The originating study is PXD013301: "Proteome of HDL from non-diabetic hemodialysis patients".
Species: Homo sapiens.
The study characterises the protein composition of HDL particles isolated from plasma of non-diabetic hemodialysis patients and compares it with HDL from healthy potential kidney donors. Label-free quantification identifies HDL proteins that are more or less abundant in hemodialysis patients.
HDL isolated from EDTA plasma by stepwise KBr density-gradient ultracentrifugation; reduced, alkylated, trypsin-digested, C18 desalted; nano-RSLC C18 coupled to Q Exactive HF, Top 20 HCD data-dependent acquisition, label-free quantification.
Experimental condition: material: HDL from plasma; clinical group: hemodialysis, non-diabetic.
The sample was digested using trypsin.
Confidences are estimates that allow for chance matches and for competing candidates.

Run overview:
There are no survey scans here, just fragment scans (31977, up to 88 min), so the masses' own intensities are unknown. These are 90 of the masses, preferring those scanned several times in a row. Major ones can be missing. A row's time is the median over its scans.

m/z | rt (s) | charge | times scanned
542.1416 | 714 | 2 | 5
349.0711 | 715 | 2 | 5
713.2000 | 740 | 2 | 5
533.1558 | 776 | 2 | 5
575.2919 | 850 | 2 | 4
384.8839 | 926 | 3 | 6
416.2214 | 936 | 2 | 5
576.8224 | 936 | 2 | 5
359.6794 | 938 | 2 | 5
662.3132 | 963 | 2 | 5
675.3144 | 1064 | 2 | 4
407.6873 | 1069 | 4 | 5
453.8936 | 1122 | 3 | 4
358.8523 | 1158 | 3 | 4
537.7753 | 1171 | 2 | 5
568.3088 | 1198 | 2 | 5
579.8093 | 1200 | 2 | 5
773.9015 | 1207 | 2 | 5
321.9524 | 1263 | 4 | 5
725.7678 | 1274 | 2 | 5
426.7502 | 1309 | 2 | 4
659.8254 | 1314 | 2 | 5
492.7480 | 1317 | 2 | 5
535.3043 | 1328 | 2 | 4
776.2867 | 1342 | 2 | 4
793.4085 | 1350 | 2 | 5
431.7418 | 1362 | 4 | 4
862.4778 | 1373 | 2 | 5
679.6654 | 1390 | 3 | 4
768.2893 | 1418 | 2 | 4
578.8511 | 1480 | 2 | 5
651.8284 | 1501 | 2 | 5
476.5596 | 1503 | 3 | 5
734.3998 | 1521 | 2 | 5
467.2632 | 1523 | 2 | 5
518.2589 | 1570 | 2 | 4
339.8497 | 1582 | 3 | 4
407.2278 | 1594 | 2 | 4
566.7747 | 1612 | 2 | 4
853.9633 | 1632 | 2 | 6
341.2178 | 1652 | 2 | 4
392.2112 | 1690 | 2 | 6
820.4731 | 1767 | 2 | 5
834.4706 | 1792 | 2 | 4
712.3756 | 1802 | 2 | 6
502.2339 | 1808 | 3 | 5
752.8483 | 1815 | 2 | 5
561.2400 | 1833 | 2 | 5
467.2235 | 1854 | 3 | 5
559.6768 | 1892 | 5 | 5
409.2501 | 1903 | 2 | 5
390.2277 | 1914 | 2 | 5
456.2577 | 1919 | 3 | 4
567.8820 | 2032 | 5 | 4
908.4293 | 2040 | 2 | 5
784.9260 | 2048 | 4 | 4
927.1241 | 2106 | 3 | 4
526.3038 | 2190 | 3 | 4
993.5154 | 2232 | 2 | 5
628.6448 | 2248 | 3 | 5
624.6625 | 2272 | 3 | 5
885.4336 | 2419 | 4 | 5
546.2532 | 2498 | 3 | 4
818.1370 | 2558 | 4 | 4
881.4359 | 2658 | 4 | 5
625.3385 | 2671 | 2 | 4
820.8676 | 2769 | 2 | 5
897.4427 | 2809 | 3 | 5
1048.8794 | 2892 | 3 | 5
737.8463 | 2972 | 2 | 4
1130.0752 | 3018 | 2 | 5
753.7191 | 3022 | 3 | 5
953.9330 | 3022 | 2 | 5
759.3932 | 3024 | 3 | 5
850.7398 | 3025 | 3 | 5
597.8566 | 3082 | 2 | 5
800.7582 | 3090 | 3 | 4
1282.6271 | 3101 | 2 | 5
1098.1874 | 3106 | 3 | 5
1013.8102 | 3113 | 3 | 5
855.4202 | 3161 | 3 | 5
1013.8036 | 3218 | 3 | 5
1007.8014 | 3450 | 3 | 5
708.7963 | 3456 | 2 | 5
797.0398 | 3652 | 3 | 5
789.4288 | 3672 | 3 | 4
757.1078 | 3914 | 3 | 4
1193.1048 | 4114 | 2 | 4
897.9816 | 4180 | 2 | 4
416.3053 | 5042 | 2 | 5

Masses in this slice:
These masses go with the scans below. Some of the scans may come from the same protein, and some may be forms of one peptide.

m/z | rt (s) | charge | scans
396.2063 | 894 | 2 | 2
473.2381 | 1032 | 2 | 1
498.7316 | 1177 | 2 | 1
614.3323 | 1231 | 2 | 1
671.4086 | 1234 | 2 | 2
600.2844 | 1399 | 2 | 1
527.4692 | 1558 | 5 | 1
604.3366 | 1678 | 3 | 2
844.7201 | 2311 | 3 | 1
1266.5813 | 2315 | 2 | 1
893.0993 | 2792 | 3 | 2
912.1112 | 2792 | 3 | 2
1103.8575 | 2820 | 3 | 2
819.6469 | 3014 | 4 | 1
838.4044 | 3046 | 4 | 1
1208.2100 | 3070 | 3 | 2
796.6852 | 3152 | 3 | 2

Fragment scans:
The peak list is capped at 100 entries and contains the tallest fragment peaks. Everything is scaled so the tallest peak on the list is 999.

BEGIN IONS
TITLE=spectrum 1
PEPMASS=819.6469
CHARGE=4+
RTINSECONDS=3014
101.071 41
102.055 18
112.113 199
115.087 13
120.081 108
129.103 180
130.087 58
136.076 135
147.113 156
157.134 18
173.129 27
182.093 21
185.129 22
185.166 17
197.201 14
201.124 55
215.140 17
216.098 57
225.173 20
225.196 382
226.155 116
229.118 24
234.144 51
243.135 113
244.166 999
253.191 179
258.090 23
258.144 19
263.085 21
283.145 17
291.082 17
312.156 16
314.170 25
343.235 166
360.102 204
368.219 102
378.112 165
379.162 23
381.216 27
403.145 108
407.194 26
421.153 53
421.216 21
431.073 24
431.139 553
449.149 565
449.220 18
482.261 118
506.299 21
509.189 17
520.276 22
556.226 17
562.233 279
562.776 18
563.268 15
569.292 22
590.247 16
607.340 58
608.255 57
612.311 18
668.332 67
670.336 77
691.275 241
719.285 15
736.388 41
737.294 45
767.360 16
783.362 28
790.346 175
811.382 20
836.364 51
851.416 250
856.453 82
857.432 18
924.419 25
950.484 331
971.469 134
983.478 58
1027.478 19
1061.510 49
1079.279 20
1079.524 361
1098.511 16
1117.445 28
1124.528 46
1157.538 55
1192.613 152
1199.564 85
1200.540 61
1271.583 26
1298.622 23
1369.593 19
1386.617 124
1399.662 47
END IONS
Candidate: QAKE[Dehydrated]PC[Carbamidomethyl]VESLVSQYFQTVTDYGKDLMEK 0.30; or anything else 0.70
Marked peaks: a1 at 101.071, imm(E) at 102.055, imm(F) at 120.081, y1-H2O at 129.103, y1-NH3 at 130.087, imm(Y) at 136.076, y1 at 147.113, b2-H2O at 182.093, y2-H2O at 258.144, y3 at 407.194, b4-H2O at 421.216, y4 at 520.276, b10++ at 562.776, b11++ at 612.311, b8 at 924.419, y8 at 983.478, y9 at 1098.511, b10 at 1124.528, y10 at 1199.564, y11 at 1298.622, y12 at 1399.662

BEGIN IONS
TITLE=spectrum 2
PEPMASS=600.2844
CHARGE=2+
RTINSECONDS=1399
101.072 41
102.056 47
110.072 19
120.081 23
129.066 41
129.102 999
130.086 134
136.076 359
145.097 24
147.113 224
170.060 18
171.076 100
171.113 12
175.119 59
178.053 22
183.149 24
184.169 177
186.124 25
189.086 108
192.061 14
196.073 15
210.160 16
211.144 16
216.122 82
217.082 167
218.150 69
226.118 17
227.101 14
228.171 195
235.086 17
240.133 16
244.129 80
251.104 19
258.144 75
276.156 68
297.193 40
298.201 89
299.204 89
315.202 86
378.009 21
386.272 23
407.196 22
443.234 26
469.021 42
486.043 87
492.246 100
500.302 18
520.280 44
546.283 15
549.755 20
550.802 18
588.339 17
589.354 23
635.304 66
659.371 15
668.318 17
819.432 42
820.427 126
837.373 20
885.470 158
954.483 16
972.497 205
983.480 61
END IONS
Candidate: TDYGKDLMEK 0.99
Marked peaks: imm(E) at 102.056, y1-H2O at 129.102, y1-NH3 at 130.086, imm(Y) at 136.076, y1 at 147.113, a2 at 189.086, b2 at 217.082, y2-H2O at 258.144, y2 at 276.156, y3 at 407.196, y8++ at 492.246, y4 at 520.280, y9++ at 549.755, y5 at 635.304, y7 at 820.427, y8 at 983.480

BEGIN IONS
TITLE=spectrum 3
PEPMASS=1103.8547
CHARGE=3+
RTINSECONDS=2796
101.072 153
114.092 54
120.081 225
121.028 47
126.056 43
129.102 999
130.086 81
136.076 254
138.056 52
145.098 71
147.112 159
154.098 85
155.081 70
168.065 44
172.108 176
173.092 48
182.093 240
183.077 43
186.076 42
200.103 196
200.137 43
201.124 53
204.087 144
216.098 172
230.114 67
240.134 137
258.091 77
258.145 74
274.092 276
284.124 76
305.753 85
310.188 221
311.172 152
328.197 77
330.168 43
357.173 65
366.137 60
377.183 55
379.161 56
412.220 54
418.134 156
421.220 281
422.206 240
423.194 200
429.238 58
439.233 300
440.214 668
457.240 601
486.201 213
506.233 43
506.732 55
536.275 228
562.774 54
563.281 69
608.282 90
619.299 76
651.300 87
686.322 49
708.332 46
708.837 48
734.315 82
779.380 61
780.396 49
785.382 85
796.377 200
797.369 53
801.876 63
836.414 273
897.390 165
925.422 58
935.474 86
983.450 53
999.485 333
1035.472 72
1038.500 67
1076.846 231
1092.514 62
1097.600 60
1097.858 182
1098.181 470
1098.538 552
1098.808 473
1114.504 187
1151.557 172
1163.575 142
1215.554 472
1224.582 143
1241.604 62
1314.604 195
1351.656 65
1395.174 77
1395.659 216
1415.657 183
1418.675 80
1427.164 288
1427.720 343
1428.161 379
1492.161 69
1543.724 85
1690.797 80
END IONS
Candidate: QAKEPC[Carbamidomethyl]VESLVSQYFQTVTDYGKDLM[Oxidation]EK 0.90
Marked peaks: a1 at 101.072, imm(F) at 120.081, y1-H2O at 129.102, y1-NH3 at 130.086, imm(Y) at 136.076, y1 at 147.112, a2 at 172.108, b2-H2O at 182.093, b2-NH3 at 183.077, b2 at 200.103, internal AK at 200.137, internal SL at 201.124, internal SQ at 216.098, internal QT at 230.114, internal PC[Carbamidomethyl] at 258.091, y2-H2O at 258.145, b3-H2O at 310.188, b3-NH3 at 311.172, b3 at 328.197, internal FQT at 377.183, internal SQY at 379.161, y3 at 423.194, b4-H2O at 439.233, b4-NH3 at 440.214, b4 at 457.240, internal EPC[Carbamidomethyl]V at 486.201, b9-H2O++ at 506.233, b9-H2O++ 13C at 506.732, y4 at 536.275, b10-H2O++ at 562.774, b10-H2O++ 13C at 563.281, y10++ at 608.282, y5 at 651.300, y12++ at 708.332, y12++ 13C at 708.837, b7-NH3 at 796.377, b14-NH3++ at 801.876, y7 at 836.414, y8 at 999.485, prec-H2O+++ at 1097.858, prec-NH3+++ at 1098.181, b19++ at 1098.538, y9 at 1114.504, y10-CH4SO at 1151.557, y10 at 1215.554, b11-NH3 at 1224.582, b11 at 1241.604, y11 at 1314.604, y24-CH4SO++ at 1395.174, y12 at 1415.657, y24-NH3++ at 1418.675, y24++ at 1427.164, y13 at 1543.724, y14 at 1690.797

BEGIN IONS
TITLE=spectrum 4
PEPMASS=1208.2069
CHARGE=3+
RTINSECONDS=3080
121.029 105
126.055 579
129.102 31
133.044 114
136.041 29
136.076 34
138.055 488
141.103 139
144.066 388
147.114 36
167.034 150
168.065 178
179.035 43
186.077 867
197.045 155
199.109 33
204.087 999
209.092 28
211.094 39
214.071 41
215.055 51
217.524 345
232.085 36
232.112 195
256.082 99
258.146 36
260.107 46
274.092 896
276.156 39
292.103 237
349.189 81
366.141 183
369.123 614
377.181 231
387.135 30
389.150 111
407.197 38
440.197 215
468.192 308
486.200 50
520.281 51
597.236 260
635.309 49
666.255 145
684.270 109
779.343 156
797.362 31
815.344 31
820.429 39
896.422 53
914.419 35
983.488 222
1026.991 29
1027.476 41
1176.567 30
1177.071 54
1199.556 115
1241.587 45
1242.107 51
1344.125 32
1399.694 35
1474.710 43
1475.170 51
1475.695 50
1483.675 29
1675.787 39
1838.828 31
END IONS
Candidate: EPC[Carbamidomethyl]VESLVSQYFQTVTDYGKDLMEK + O-linked sugar of composition HexNAc1Hex1NeuAc1 (+656.228 Da) (site open) 0.90
Marked peaks: y1-H2O at 129.102, imm(C(cam)) at 133.044, imm(Y) at 136.076, oxonium HexNAc fragment at 138.055, oxonium HexNAc fragment at 144.066, y1 at 147.114, oxonium HexNAc-2H2O at 168.065, oxonium HexNAc-H2O at 186.077, a2 at 199.109, oxonium HexNAc at 204.087, b2-H2O at 209.092, internal C[Carbamidomethyl]V-CO at 232.112, y2-H2O at 258.146, internal C[Carbamidomethyl]V at 260.107, oxonium NeuAc-H2O at 274.092, y2 at 276.156, oxonium NeuAc at 292.103, internal YGK at 349.189, oxonium HexHexNAc at 366.141, b3-H2O at 369.123, internal FQT at 377.181, b3 at 387.135, internal C[Carbamidomethyl]VE at 389.150, y3 at 407.197, b4-H2O at 468.192, b4 at 486.200, y4 at 520.281, b5-H2O at 597.236, y5 at 635.309, b6-H2O at 684.270, b7-H2O at 797.362, y7 at 820.429, b8-H2O at 896.422, b8 at 914.419, y8 at 983.488, y17++ at 1026.991, y20++ at 1176.567, y20++ 13C at 1177.071, y10 at 1199.556, y12 at 1399.694, Y0++ at 1483.675

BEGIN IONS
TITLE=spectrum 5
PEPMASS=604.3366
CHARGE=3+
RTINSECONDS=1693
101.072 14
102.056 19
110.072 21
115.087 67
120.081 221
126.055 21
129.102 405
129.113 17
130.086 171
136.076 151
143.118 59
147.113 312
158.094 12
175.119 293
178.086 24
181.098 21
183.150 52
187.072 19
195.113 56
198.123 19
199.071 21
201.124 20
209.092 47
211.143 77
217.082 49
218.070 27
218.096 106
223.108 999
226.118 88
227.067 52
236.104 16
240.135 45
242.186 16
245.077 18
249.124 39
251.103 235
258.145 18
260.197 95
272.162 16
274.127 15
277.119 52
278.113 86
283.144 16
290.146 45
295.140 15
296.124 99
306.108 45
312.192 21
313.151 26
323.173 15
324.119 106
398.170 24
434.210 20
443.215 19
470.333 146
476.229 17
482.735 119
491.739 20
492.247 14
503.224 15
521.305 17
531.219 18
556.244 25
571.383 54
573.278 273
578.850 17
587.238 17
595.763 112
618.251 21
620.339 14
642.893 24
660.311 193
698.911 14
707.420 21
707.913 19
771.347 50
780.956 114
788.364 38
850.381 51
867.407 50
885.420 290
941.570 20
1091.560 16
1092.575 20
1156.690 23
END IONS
Candidate: SYFEKSKEQLTPLIK 0.99
Marked peaks: imm(Q) at 101.072, imm(E) at 102.056, imm(F) at 120.081, y1-H2O at 129.102, y1-NH3 at 130.086, imm(Y) at 136.076, y1 at 147.113, internal PL-CO at 183.150, internal PL at 211.143, a2 at 223.108, internal EK-H2O at 240.135, y2-H2O at 242.186, internal FE-CO at 249.124, b2 at 251.103, internal EK at 258.145, y2 at 260.197, internal FE at 277.119, internal LTP at 312.192, b3 at 398.170, y4 at 470.333, internal FEKS at 492.247, y5 at 571.383, y10++ at 578.850, y11++ at 642.893, y12-NH3++ at 698.911, y12++ at 707.420, y13++ at 780.956, y8 at 941.570, y10 at 1156.690

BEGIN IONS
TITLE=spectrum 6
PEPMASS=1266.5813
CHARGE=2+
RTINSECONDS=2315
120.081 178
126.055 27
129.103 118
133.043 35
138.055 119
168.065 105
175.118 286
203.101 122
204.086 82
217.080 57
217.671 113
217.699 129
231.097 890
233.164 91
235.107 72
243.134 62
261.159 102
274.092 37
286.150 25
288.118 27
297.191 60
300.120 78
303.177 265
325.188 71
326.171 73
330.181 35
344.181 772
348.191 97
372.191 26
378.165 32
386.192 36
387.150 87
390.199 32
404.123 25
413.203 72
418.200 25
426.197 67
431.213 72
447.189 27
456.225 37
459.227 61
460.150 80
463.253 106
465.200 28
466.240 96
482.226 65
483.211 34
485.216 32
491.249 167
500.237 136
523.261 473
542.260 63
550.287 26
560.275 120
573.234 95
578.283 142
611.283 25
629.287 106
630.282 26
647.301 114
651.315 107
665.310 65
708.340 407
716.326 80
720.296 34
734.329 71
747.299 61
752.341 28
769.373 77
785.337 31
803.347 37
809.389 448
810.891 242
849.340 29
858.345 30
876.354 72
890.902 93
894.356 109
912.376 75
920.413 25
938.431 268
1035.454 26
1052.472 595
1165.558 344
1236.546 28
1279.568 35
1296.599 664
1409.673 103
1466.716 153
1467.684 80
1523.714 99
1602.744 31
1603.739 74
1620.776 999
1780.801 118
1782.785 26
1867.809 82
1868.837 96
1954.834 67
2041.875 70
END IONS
Candidate: TELFSSSC[Carbamidomethyl]PGGIMLNETGQGYQR 0.99
Marked peaks: imm(F) at 120.081, imm(C(cam)) at 133.043, y1 at 175.118, a2 at 203.101, b2 at 231.097, internal LF-CO at 233.164, internal FS at 235.107, internal EL at 243.134, internal LF at 261.159, y2-NH3 at 286.150, internal ETG at 288.118, y2 at 303.177, internal PGGI at 325.188, b3-H2O at 326.171, internal LFS-H2O at 330.181, b3 at 344.181, internal LFS at 348.191, internal ELF-H2O at 372.191, internal ELF at 390.199, internal PGGIM at 456.225, a4 at 463.253, y3 at 466.240, b4 at 491.249, y4 at 523.261, a5 at 550.287, b5-H2O at 560.275, b5 at 578.283, b6-H2O at 647.301, y5 at 651.315, b6 at 665.310, y6 at 708.340, b7-H2O at 734.329, b7 at 752.341, y7 at 809.389, y15++ at 810.891, y16++ at 890.902, b8-H2O at 894.356, b8 at 912.376, y8-H2O at 920.413, y8 at 938.431, y9-NH3 at 1035.454, y9 at 1052.472, y10 at 1165.558, b12 at 1236.546, y11-NH3 at 1279.568, y11 at 1296.599, y12 at 1409.673, y13 at 1466.716, y14 at 1523.714, y15-NH3 at 1603.739, y15 at 1620.776, y16 at 1780.801

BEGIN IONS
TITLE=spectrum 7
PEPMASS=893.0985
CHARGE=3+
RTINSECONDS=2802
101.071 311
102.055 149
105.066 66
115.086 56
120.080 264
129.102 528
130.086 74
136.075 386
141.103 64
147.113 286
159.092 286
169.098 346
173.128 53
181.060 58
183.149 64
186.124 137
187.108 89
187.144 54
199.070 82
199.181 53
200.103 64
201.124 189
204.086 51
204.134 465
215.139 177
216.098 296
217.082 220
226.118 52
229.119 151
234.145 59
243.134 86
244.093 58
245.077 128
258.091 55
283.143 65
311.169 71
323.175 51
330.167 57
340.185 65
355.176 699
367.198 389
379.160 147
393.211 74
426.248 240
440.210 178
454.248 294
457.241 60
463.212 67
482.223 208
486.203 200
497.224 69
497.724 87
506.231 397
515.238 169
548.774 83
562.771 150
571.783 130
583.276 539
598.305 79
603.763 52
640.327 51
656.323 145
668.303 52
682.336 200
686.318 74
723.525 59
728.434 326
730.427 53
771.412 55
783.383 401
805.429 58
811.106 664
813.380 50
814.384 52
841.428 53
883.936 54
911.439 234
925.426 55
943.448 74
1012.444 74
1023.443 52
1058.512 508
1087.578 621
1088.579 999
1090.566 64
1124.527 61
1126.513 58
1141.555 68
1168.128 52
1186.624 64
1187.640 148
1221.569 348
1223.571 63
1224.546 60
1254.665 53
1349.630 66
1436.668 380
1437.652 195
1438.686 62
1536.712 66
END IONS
Against scan 3, the neutral mass is about 632.27 Da lighter. Recurring here: scan 3's b2, b4 and y1. Moved by the same mass: that scan's y9 to 482.223 (y4 here), y10 to 583.276 (y5 here), y11 to 682.336 (y6 here), y12 to 783.383 (y7 here), y13 to 911.439 (y8 here).
Candidate: QAKEPC[Carbamidomethyl]VESLVSQYFQTVTDYGK 0.99
Marked peaks: a1 at 101.071, imm(E) at 102.055, imm(F) at 120.080, y1-H2O at 129.102, y1-NH3 at 130.086, imm(Y) at 136.075, y1 at 147.113, internal SL-CO at 173.128, y2-H2O at 186.124, y2-NH3 at 187.108, internal ES-H2O at 199.070, b2 at 200.103, internal SL at 201.124, y2 at 204.134, internal SQ at 216.098, internal ES at 217.082, internal VE at 229.119, internal PC[Carbamidomethyl] at 258.091, b3-NH3 at 311.169, internal ESL at 330.167, y3 at 367.198, internal SQY at 379.160, b4-NH3 at 440.210, b4 at 457.241, b8-NH3++ at 463.212, y4 at 482.223, internal EPC[Carbamidomethyl]V at 486.203, b9-H2O++ at 506.231, b9++ at 515.238, b10-H2O++ at 562.771, b10++ at 571.783, y5 at 583.276, b12-NH3++ at 656.323, y6 at 682.336, internal PC[Carbamidomethyl]VESL at 686.318, y7 at 783.383, b7 at 813.380, b7 13C at 814.384, b15++ at 883.936, y8 at 911.439, b8-NH3 at 925.426, b9-NH3 at 1012.444, y9 at 1058.512, b10-H2O at 1124.527, y10 at 1221.569, y11 at 1349.630, y12 at 1436.668, b13-H2O at 1438.686

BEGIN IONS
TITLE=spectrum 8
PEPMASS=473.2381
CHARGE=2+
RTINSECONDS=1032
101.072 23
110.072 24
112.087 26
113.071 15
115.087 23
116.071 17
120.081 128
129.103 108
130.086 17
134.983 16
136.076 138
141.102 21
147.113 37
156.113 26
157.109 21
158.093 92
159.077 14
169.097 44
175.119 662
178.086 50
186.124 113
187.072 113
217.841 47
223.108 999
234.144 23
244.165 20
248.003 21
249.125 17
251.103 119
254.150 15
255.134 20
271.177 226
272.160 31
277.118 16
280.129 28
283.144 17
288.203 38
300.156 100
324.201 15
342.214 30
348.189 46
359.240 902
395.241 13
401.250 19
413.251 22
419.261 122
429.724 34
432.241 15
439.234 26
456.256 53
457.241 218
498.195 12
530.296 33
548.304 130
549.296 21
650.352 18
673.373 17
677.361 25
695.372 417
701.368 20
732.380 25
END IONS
Compared with scan 5, this peptide measures about 865.53 Da lighter. The peaks in common include scan 5's b2 and y1. Moved by the same mass, divided by the ion's charge: that scan's y13++ to 348.189 (y5++ here).
Candidate: SYFEK[Carbamidomethyl]SK 0.75; or anything else 0.25
Marked peaks: imm(F) at 120.081, y1-H2O at 129.103, y1-NH3 at 130.086, imm(Y) at 136.076, y1 at 147.113, a2 at 223.108, y2 at 234.144, internal FE-CO at 249.125, b2 at 251.103, internal FE at 277.118, y5++ at 348.189, y3-H2O at 401.250, y3 at 419.261, y6++ at 429.724, y4-H2O at 530.296, y4 at 548.304, y5-H2O at 677.361, y5 at 695.372

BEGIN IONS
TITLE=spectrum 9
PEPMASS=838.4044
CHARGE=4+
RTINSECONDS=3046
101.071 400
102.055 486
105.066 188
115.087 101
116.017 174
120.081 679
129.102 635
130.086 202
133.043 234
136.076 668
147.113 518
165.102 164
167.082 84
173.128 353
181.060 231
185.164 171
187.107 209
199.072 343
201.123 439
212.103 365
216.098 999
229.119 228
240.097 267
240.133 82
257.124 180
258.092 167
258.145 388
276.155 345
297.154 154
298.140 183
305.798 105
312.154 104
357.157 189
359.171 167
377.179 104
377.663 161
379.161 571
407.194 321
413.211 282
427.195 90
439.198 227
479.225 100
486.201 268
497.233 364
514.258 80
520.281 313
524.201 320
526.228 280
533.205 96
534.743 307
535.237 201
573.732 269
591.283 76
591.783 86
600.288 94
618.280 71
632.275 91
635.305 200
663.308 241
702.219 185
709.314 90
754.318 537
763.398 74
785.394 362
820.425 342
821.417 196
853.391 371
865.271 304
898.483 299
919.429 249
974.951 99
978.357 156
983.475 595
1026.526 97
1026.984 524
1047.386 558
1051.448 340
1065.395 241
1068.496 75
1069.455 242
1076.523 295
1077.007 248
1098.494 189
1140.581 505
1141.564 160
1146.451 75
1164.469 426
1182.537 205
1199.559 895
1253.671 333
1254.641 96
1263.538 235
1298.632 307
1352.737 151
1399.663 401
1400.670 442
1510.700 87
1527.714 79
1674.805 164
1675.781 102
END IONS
Candidate: [Carbamidomethyl]-QAKEPC[Carbamidomethyl]VESLVSQYFQTVTDYGKDLMEK 0.30; or anything else 0.70
Marked peaks: imm(Q) at 101.071, imm(E) at 102.055, imm(F) at 120.081, y1-H2O at 129.102, y1-NH3 at 130.086, imm(C(cam)) at 133.043, imm(Y) at 136.076, y1 at 147.113, internal SL-CO at 173.128, internal VS at 187.107, internal SL at 201.123, internal SQ at 216.098, internal VE at 229.119, b2-NH3 at 240.097, b2 at 257.124, internal PC[Carbamidomethyl] at 258.092, y2-H2O at 258.145, y2 at 276.155, b5-H2O++ at 297.154, internal PC[Carbamidomethyl]V at 357.157, internal FQT-H2O at 359.171, internal FQT at 377.179, b6-NH3++ at 377.663, internal SQY at 379.161, y3 at 407.194, b7-NH3++ at 427.195, internal QYF at 439.198, internal EPC[Carbamidomethyl]V at 486.201, b4-NH3 at 497.233, b4 at 514.258, y4 at 520.281, internal SQYF at 526.228, b9-H2O++ at 534.743, b9-NH3++ at 535.237, b10-H2O++ at 591.283, b10-NH3++ at 591.783, b10++ at 600.288, y5-NH3 at 618.280, y5 at 635.305, b6-NH3 at 754.318, y6 at 763.398, y7 at 820.425, b7-NH3 at 853.391, y15++ at 919.429, y16-NH3++ at 974.951, y8 at 983.475, b17++ at 1026.984, b9-H2O at 1068.496, b9-NH3 at 1069.455, b18++ at 1076.523, y9 at 1098.494, b10-NH3 at 1182.537, b10 at 1199.559, b11 at 1298.632, y12 at 1399.663, y12 13C at 1400.670, y13-NH3 at 1510.700, y13 at 1527.714, y14 at 1674.805

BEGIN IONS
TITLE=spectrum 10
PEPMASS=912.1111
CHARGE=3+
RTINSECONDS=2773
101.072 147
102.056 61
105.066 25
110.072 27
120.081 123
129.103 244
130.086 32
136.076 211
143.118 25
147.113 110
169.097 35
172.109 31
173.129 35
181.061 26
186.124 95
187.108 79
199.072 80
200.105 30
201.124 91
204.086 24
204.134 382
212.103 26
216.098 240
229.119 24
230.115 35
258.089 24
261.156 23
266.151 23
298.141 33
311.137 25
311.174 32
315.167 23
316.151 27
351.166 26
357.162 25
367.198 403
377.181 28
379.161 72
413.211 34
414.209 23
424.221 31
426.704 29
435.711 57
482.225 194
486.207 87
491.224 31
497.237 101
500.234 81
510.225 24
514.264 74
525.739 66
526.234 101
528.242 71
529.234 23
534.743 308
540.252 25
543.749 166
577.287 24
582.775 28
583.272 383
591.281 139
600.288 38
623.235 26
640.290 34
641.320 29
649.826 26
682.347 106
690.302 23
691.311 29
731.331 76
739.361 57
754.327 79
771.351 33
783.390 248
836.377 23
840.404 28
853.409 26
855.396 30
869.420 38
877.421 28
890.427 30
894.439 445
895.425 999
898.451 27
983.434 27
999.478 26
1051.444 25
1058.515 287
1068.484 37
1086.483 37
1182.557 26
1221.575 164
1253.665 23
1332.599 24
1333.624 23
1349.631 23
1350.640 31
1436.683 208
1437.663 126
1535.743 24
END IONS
Candidate: QAKE[Carbamidomethyl]PC[Carbamidomethyl]VESLVSQYFQTVTDYGK 0.25; or QAK[Carbamidomethyl]EPC[Carbamidomethyl]VESLVSQYFQTVTDYGK 0.10; or anything else 0.65
The peaks do not settle the modification site.
Marked peaks, assuming the first: a1 at 101.072, imm(E) at 102.056, imm(F) at 120.081, y1-H2O at 129.103, y1-NH3 at 130.086, imm(Y) at 136.076, y1 at 147.113, a2 at 172.109, internal SL-CO at 173.129, y2-H2O at 186.124, y2-NH3 at 187.108, b2 at 200.105, internal SL at 201.124, y2 at 204.134, internal QT-H2O at 212.103, internal SQ at 216.098, internal VE at 229.119, internal QT at 230.115, internal PC[Carbamidomethyl] at 258.089, internal VES-H2O at 298.141, internal YF at 311.137, b3-NH3 at 311.174, internal KE[Carbamidomethyl] at 315.167, internal VES at 316.151, internal PC[Carbamidomethyl]V at 357.162, y3 at 367.198, internal FQT at 377.181, internal SQY at 379.161, b7-H2O++ at 426.704, b7++ at 435.711, y4 at 482.225, b8-H2O++ at 491.224, b4-NH3 at 497.237, b8++ at 500.234, b4 at 514.264, internal SQYF at 526.234, b9-H2O++ at 534.743, b9++ at 543.749, y5 at 583.272, b10-H2O++ at 591.281, b10++ at 600.288, b11-NH3++ at 641.320, b11++ at 649.826, y6 at 682.347, b6-NH3 at 754.327, b6 at 771.351, y7 at 783.390, y22+++ at 869.420, y9 at 1058.515, b9-H2O at 1068.484, b9 at 1086.483, b10-NH3 at 1182.557, y10 at 1221.575, y11-NH3 at 1332.599, y11 at 1349.631, y11 13C at 1350.640, y12 at 1436.683, y13 at 1535.743

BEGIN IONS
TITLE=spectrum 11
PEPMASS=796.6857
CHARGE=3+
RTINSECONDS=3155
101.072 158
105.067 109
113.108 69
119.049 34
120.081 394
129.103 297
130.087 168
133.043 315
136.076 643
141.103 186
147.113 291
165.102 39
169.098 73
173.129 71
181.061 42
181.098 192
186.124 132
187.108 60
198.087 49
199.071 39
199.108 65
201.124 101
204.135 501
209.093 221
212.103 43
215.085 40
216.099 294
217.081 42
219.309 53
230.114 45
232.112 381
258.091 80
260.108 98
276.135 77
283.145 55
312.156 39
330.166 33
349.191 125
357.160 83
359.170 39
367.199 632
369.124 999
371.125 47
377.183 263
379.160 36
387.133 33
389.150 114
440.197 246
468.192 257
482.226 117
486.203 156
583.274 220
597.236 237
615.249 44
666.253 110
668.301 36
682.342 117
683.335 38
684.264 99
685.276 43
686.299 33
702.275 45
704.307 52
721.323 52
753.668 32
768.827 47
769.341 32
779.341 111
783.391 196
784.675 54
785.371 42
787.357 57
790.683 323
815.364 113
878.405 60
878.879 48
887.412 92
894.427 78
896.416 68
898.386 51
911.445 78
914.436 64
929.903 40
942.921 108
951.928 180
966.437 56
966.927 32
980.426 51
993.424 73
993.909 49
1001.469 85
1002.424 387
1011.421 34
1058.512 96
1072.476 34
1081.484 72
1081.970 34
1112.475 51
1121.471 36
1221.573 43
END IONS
Candidate: unknown

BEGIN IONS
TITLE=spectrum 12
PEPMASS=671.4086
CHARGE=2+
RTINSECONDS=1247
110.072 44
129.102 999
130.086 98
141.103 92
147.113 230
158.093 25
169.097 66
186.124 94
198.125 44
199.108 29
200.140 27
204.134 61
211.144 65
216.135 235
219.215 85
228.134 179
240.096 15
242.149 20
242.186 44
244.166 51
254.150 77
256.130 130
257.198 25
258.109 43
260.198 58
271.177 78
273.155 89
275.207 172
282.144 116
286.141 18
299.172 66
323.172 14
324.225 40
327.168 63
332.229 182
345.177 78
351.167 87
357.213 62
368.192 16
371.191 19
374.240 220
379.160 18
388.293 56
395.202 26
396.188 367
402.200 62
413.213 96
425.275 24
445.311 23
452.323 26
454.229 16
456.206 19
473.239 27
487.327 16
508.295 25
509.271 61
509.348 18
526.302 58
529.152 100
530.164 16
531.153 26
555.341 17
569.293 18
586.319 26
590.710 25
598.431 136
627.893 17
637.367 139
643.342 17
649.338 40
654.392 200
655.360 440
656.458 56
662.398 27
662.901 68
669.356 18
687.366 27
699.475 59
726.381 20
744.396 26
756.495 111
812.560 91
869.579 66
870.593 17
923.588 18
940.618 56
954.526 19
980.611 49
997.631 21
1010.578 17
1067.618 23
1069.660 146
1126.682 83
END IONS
Candidate: not identified

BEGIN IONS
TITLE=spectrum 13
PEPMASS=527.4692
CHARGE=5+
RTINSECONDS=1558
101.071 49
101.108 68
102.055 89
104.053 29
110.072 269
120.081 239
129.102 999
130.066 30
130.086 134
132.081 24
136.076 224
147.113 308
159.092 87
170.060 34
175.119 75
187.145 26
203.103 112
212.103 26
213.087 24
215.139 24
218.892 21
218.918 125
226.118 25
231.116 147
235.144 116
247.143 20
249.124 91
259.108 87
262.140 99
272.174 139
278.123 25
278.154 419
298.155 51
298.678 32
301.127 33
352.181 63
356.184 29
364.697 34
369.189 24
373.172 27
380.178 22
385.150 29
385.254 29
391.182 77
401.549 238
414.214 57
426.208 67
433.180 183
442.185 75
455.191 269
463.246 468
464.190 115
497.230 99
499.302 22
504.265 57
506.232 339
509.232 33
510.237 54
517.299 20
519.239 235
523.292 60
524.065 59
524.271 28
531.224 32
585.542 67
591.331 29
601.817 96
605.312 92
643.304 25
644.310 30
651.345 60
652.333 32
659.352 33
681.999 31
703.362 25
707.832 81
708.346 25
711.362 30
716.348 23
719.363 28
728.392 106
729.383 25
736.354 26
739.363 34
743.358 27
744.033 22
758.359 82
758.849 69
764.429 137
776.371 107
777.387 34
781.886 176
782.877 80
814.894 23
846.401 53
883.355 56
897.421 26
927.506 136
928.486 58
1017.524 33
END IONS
Candidate: KWIYHLTEGSTDLRTEGRPDMK 0.90
Marked peaks: a1 at 101.108, imm(E) at 102.055, imm(M) at 104.053, imm(H) at 110.072, y1-H2O at 129.102, y1-NH3 at 130.086, imm(Y) at 136.076, y1 at 147.113, imm(W) at 159.092, y2 at 278.154, b2-NH3 at 298.155, y6++ at 352.181, b5-NH3++ at 356.184, b5++ at 364.697, internal RPD at 369.189, y10+++ at 401.549, internal IYH at 414.214, internal GRPD at 426.208, b7-NH3++ at 463.246, prec-NH3^5 at 524.065, prec-NH3^5 13C at 524.271, b4 at 591.331, y10++ at 601.817, y6 at 703.362, b12-NH3++ at 707.832, b5-NH3 at 711.362, b12++ at 716.348, b5 at 728.392, y14++ at 781.886, y15++ at 846.401

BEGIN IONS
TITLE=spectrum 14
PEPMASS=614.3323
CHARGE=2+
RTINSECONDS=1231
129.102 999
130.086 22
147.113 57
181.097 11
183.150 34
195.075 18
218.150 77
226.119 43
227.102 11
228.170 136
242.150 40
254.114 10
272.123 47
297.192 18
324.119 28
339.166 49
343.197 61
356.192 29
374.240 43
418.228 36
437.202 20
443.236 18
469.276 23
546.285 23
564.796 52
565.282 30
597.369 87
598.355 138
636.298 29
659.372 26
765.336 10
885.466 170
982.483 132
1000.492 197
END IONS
Candidate: VKS[Formyl]PELQAEAK 0.90
Marked peaks: y1-H2O at 129.102, y1-NH3 at 130.086, y1 at 147.113, y2 at 218.150, b2 at 228.170, internal AEA-H2O at 254.114, internal AEA at 272.123, b3 at 343.197, y4 at 418.228, y8++ at 443.236, y5 at 546.285, y10++ at 564.796, y6 at 659.372, y8 at 885.466, y9-H2O at 982.483, y9 at 1000.492

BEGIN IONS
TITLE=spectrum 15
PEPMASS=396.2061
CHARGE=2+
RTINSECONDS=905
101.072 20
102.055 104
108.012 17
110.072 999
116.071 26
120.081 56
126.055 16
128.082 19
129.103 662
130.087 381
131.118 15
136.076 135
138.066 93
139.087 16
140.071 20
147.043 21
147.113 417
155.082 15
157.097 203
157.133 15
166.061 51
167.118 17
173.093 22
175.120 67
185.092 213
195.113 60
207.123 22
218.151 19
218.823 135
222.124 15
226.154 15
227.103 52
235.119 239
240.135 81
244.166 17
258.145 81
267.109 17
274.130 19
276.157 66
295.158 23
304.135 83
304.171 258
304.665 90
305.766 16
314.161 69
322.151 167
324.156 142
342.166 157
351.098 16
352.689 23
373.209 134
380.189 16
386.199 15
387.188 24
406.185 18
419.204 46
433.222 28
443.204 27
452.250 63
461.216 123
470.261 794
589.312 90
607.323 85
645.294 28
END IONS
Candidate: SPHPPEK 0.99
Marked peaks: imm(E) at 102.055, imm(H) at 110.072, y1-H2O at 129.103, y1-NH3 at 130.087, y1 at 147.113, a2 at 157.097, internal PP-CO at 167.118, b2 at 185.092, internal PP at 195.113, internal PH-CO at 207.123, internal PE at 227.103, internal PH at 235.119, y2-H2O at 258.145, y2 at 276.157, y5-H2O++ at 295.158, b3 at 322.151, internal PPE at 324.156, y6++ at 352.689, y3 at 373.209, b4 at 419.204, y4-H2O at 452.250, internal HPPE at 461.216, y4 at 470.261, y5-H2O at 589.312, y5 at 607.323, b6 at 645.294

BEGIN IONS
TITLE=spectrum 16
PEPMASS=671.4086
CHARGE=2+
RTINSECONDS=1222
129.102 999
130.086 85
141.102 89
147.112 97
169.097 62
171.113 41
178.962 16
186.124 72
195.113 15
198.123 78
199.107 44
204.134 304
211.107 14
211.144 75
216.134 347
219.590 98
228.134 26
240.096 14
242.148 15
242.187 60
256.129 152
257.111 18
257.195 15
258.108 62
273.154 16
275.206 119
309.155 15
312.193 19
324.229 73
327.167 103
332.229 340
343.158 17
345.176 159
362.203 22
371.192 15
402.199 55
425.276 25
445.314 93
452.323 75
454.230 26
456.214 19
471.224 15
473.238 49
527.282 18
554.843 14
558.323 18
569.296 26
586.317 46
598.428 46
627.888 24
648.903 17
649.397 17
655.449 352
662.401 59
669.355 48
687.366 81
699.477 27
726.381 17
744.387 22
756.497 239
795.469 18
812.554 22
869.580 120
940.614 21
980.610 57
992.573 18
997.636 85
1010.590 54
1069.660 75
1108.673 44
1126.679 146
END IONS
Candidate: SKEQLTPLIK[Carbamidomethyl]K 0.75; or anything else 0.25
Marked peaks: y1-H2O at 129.102, y1-NH3 at 130.086, y1 at 147.112, b2-H2O at 198.123, b2-NH3 at 199.107, internal PL at 211.144, b2 at 216.134, internal EQ-H2O at 240.096, internal QL at 242.148, internal EQ at 258.108, internal LTP at 312.193, internal PLI at 324.229, b3-H2O at 327.167, y2 at 332.229, b3 at 345.176, internal EQL at 371.192, internal LTPL at 425.276, y3 at 445.314, b4-NH3 at 456.214, b4 at 473.238, y9-H2O++ at 554.843, a5 at 558.323, b5-NH3 at 569.296, b5 at 586.317, y10++ at 627.888, y5 at 655.449, prec-H2O++ at 662.401, b6-H2O at 669.355, b6 at 687.366, y6 at 756.497, y7 at 869.580, y8-NH3 at 980.610, b9-H2O at 992.573, y8 at 997.636, b9 at 1010.590, y9-H2O at 1108.673, y9 at 1126.679

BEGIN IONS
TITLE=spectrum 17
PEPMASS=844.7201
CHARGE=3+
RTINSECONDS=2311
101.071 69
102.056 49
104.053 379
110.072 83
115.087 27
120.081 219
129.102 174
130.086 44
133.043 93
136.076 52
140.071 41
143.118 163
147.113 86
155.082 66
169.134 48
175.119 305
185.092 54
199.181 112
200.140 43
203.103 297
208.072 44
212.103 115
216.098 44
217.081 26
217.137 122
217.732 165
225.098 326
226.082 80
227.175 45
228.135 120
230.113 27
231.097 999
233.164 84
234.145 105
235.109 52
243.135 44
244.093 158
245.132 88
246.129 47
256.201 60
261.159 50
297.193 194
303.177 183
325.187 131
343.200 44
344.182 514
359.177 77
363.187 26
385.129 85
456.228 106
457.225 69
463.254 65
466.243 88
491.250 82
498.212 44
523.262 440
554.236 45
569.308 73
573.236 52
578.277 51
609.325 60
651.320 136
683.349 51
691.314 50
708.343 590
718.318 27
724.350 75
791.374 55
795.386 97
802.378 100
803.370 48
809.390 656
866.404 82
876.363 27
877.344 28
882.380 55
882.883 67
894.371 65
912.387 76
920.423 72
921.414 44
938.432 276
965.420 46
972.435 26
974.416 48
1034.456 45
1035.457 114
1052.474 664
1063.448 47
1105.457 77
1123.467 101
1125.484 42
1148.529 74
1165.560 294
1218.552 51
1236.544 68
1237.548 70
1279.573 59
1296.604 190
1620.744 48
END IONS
Same neutral mass as scan 6, in a different charge state and at about the same time. Recurring here: scan 6's y4, y5, y6, y7, y8, y9, y10 and y11.
Candidate: TELFSSSC[Carbamidomethyl]PGGIMLNETGQGYQR 0.99
Marked peaks: imm(Q) at 101.071, imm(E) at 102.056, imm(M) at 104.053, imm(F) at 120.081, imm(C(cam)) at 133.043, imm(Y) at 136.076, internal PG at 155.082, y1 at 175.119, internal LN-CO at 200.140, a2 at 203.103, internal PGG at 212.103, internal NE-CO at 216.098, internal IM-CO at 217.137, internal NE-H2O at 226.082, internal LN at 228.135, b2 at 231.097, internal LF-CO at 233.164, internal FS at 235.109, internal EL at 243.135, internal NE at 244.093, internal IM at 245.132, internal LF at 261.159, y2 at 303.177, internal PGGI at 325.187, b3 at 344.182, internal MLN at 359.177, internal PGGIM at 456.228, a4 at 463.254, y3 at 466.243, b4 at 491.250, y4 at 523.262, internal PGGIML at 569.308, b5 at 578.277, y5 at 651.320, y6-NH3 at 691.314, y6 at 708.343, y7-H2O at 791.374, y15-NH3++ at 802.378, y7 at 809.390, b8-H2O at 894.371, y8-H2O at 920.423, y8-NH3 at 921.414, y8 at 938.432, y9-H2O at 1034.456, y9-NH3 at 1035.457, y9 at 1052.474, b11-H2O at 1105.457, b11 at 1123.467, y10-NH3 at 1148.529, y10 at 1165.560, b12-H2O at 1218.552, y11-NH3 at 1279.573, y11 at 1296.604

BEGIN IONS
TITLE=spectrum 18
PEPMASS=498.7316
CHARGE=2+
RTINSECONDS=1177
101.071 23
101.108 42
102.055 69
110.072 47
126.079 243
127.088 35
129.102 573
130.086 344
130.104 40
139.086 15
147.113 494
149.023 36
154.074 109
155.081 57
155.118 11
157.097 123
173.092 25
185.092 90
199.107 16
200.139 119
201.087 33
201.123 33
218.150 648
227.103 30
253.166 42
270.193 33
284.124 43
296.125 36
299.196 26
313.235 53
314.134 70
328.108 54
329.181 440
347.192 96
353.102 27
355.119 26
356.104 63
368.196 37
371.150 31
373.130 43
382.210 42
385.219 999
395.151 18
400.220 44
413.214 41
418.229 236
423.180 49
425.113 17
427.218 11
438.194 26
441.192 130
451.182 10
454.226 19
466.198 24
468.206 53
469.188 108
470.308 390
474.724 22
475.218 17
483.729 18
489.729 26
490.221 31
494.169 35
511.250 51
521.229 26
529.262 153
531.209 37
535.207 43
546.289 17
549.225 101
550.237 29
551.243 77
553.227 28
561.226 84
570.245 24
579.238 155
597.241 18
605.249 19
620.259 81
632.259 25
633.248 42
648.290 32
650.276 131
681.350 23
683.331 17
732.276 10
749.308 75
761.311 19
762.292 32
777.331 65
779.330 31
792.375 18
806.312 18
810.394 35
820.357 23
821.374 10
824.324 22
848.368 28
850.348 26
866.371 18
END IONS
Candidate: unknown

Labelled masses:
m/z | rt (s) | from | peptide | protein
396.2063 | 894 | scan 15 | SPHPPEK | APOM
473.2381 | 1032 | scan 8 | SYFEK[Carbamidomethyl]SK (uncertain) | APOA2, if the peptide is right
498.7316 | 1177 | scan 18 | no label | -
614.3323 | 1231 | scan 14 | VKS[Formyl]PELQAEAK | APOA2
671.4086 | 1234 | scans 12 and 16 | SKEQLTPLIK[Carbamidomethyl]K (uncertain) | APOA2, if the peptide is right
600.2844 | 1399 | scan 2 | TDYGKDLMEK | APOA2
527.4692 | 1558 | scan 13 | KWIYHLTEGSTDLRTEGRPDMK | APOM
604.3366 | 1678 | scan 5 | SYFEKSKEQLTPLIK | APOA2
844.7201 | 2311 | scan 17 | TELFSSSC[Carbamidomethyl]PGGIMLNETGQGYQR | APOM
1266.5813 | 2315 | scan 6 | TELFSSSC[Carbamidomethyl]PGGIMLNETGQGYQR | APOM
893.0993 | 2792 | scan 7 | QAKEPC[Carbamidomethyl]VESLVSQYFQTVTDYGK | APOA2
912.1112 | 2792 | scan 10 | QAKE[Carbamidomethyl]PC[Carbamidomethyl]VESLVSQYFQTVTDYGK (only a guess) | APOA2, if the peptide is right
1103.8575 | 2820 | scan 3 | QAKEPC[Carbamidomethyl]VESLVSQYFQTVTDYGKDLM[Oxidation]EK | APOA2
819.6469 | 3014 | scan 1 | QAKE[Dehydrated]PC[Carbamidomethyl]VESLVSQYFQTVTDYGKDLMEK (only a guess) | APOA2, if the peptide is right
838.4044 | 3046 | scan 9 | [Carbamidomethyl]-QAKEPC[Carbamidomethyl]VESLVSQYFQTVTDYGKDLMEK (only a guess) | APOA2, if the peptide is right
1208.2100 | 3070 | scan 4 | EPC[Carbamidomethyl]VESLVSQYFQTVTDYGKDLMEK + O-linked sugar of composition HexNAc1Hex1NeuAc1 (+656.228 Da) (site open) | APOA2
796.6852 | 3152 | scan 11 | no label | -

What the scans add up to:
- Scans 2, 3, 4, 5, 7 and 14: 6 peptides of Apolipoprotein A-II (APOA2, P02652). These scans cover residues 24-77 of its 100 residues. Scans 1, 8, 9, 10 and 16 may belong here too.
- Scans 6, 13, 15 and 17: 3 peptides of Apolipoprotein M (APOM, O95445). These scans cover residues 99-143 and 150-156 of its 188 residues.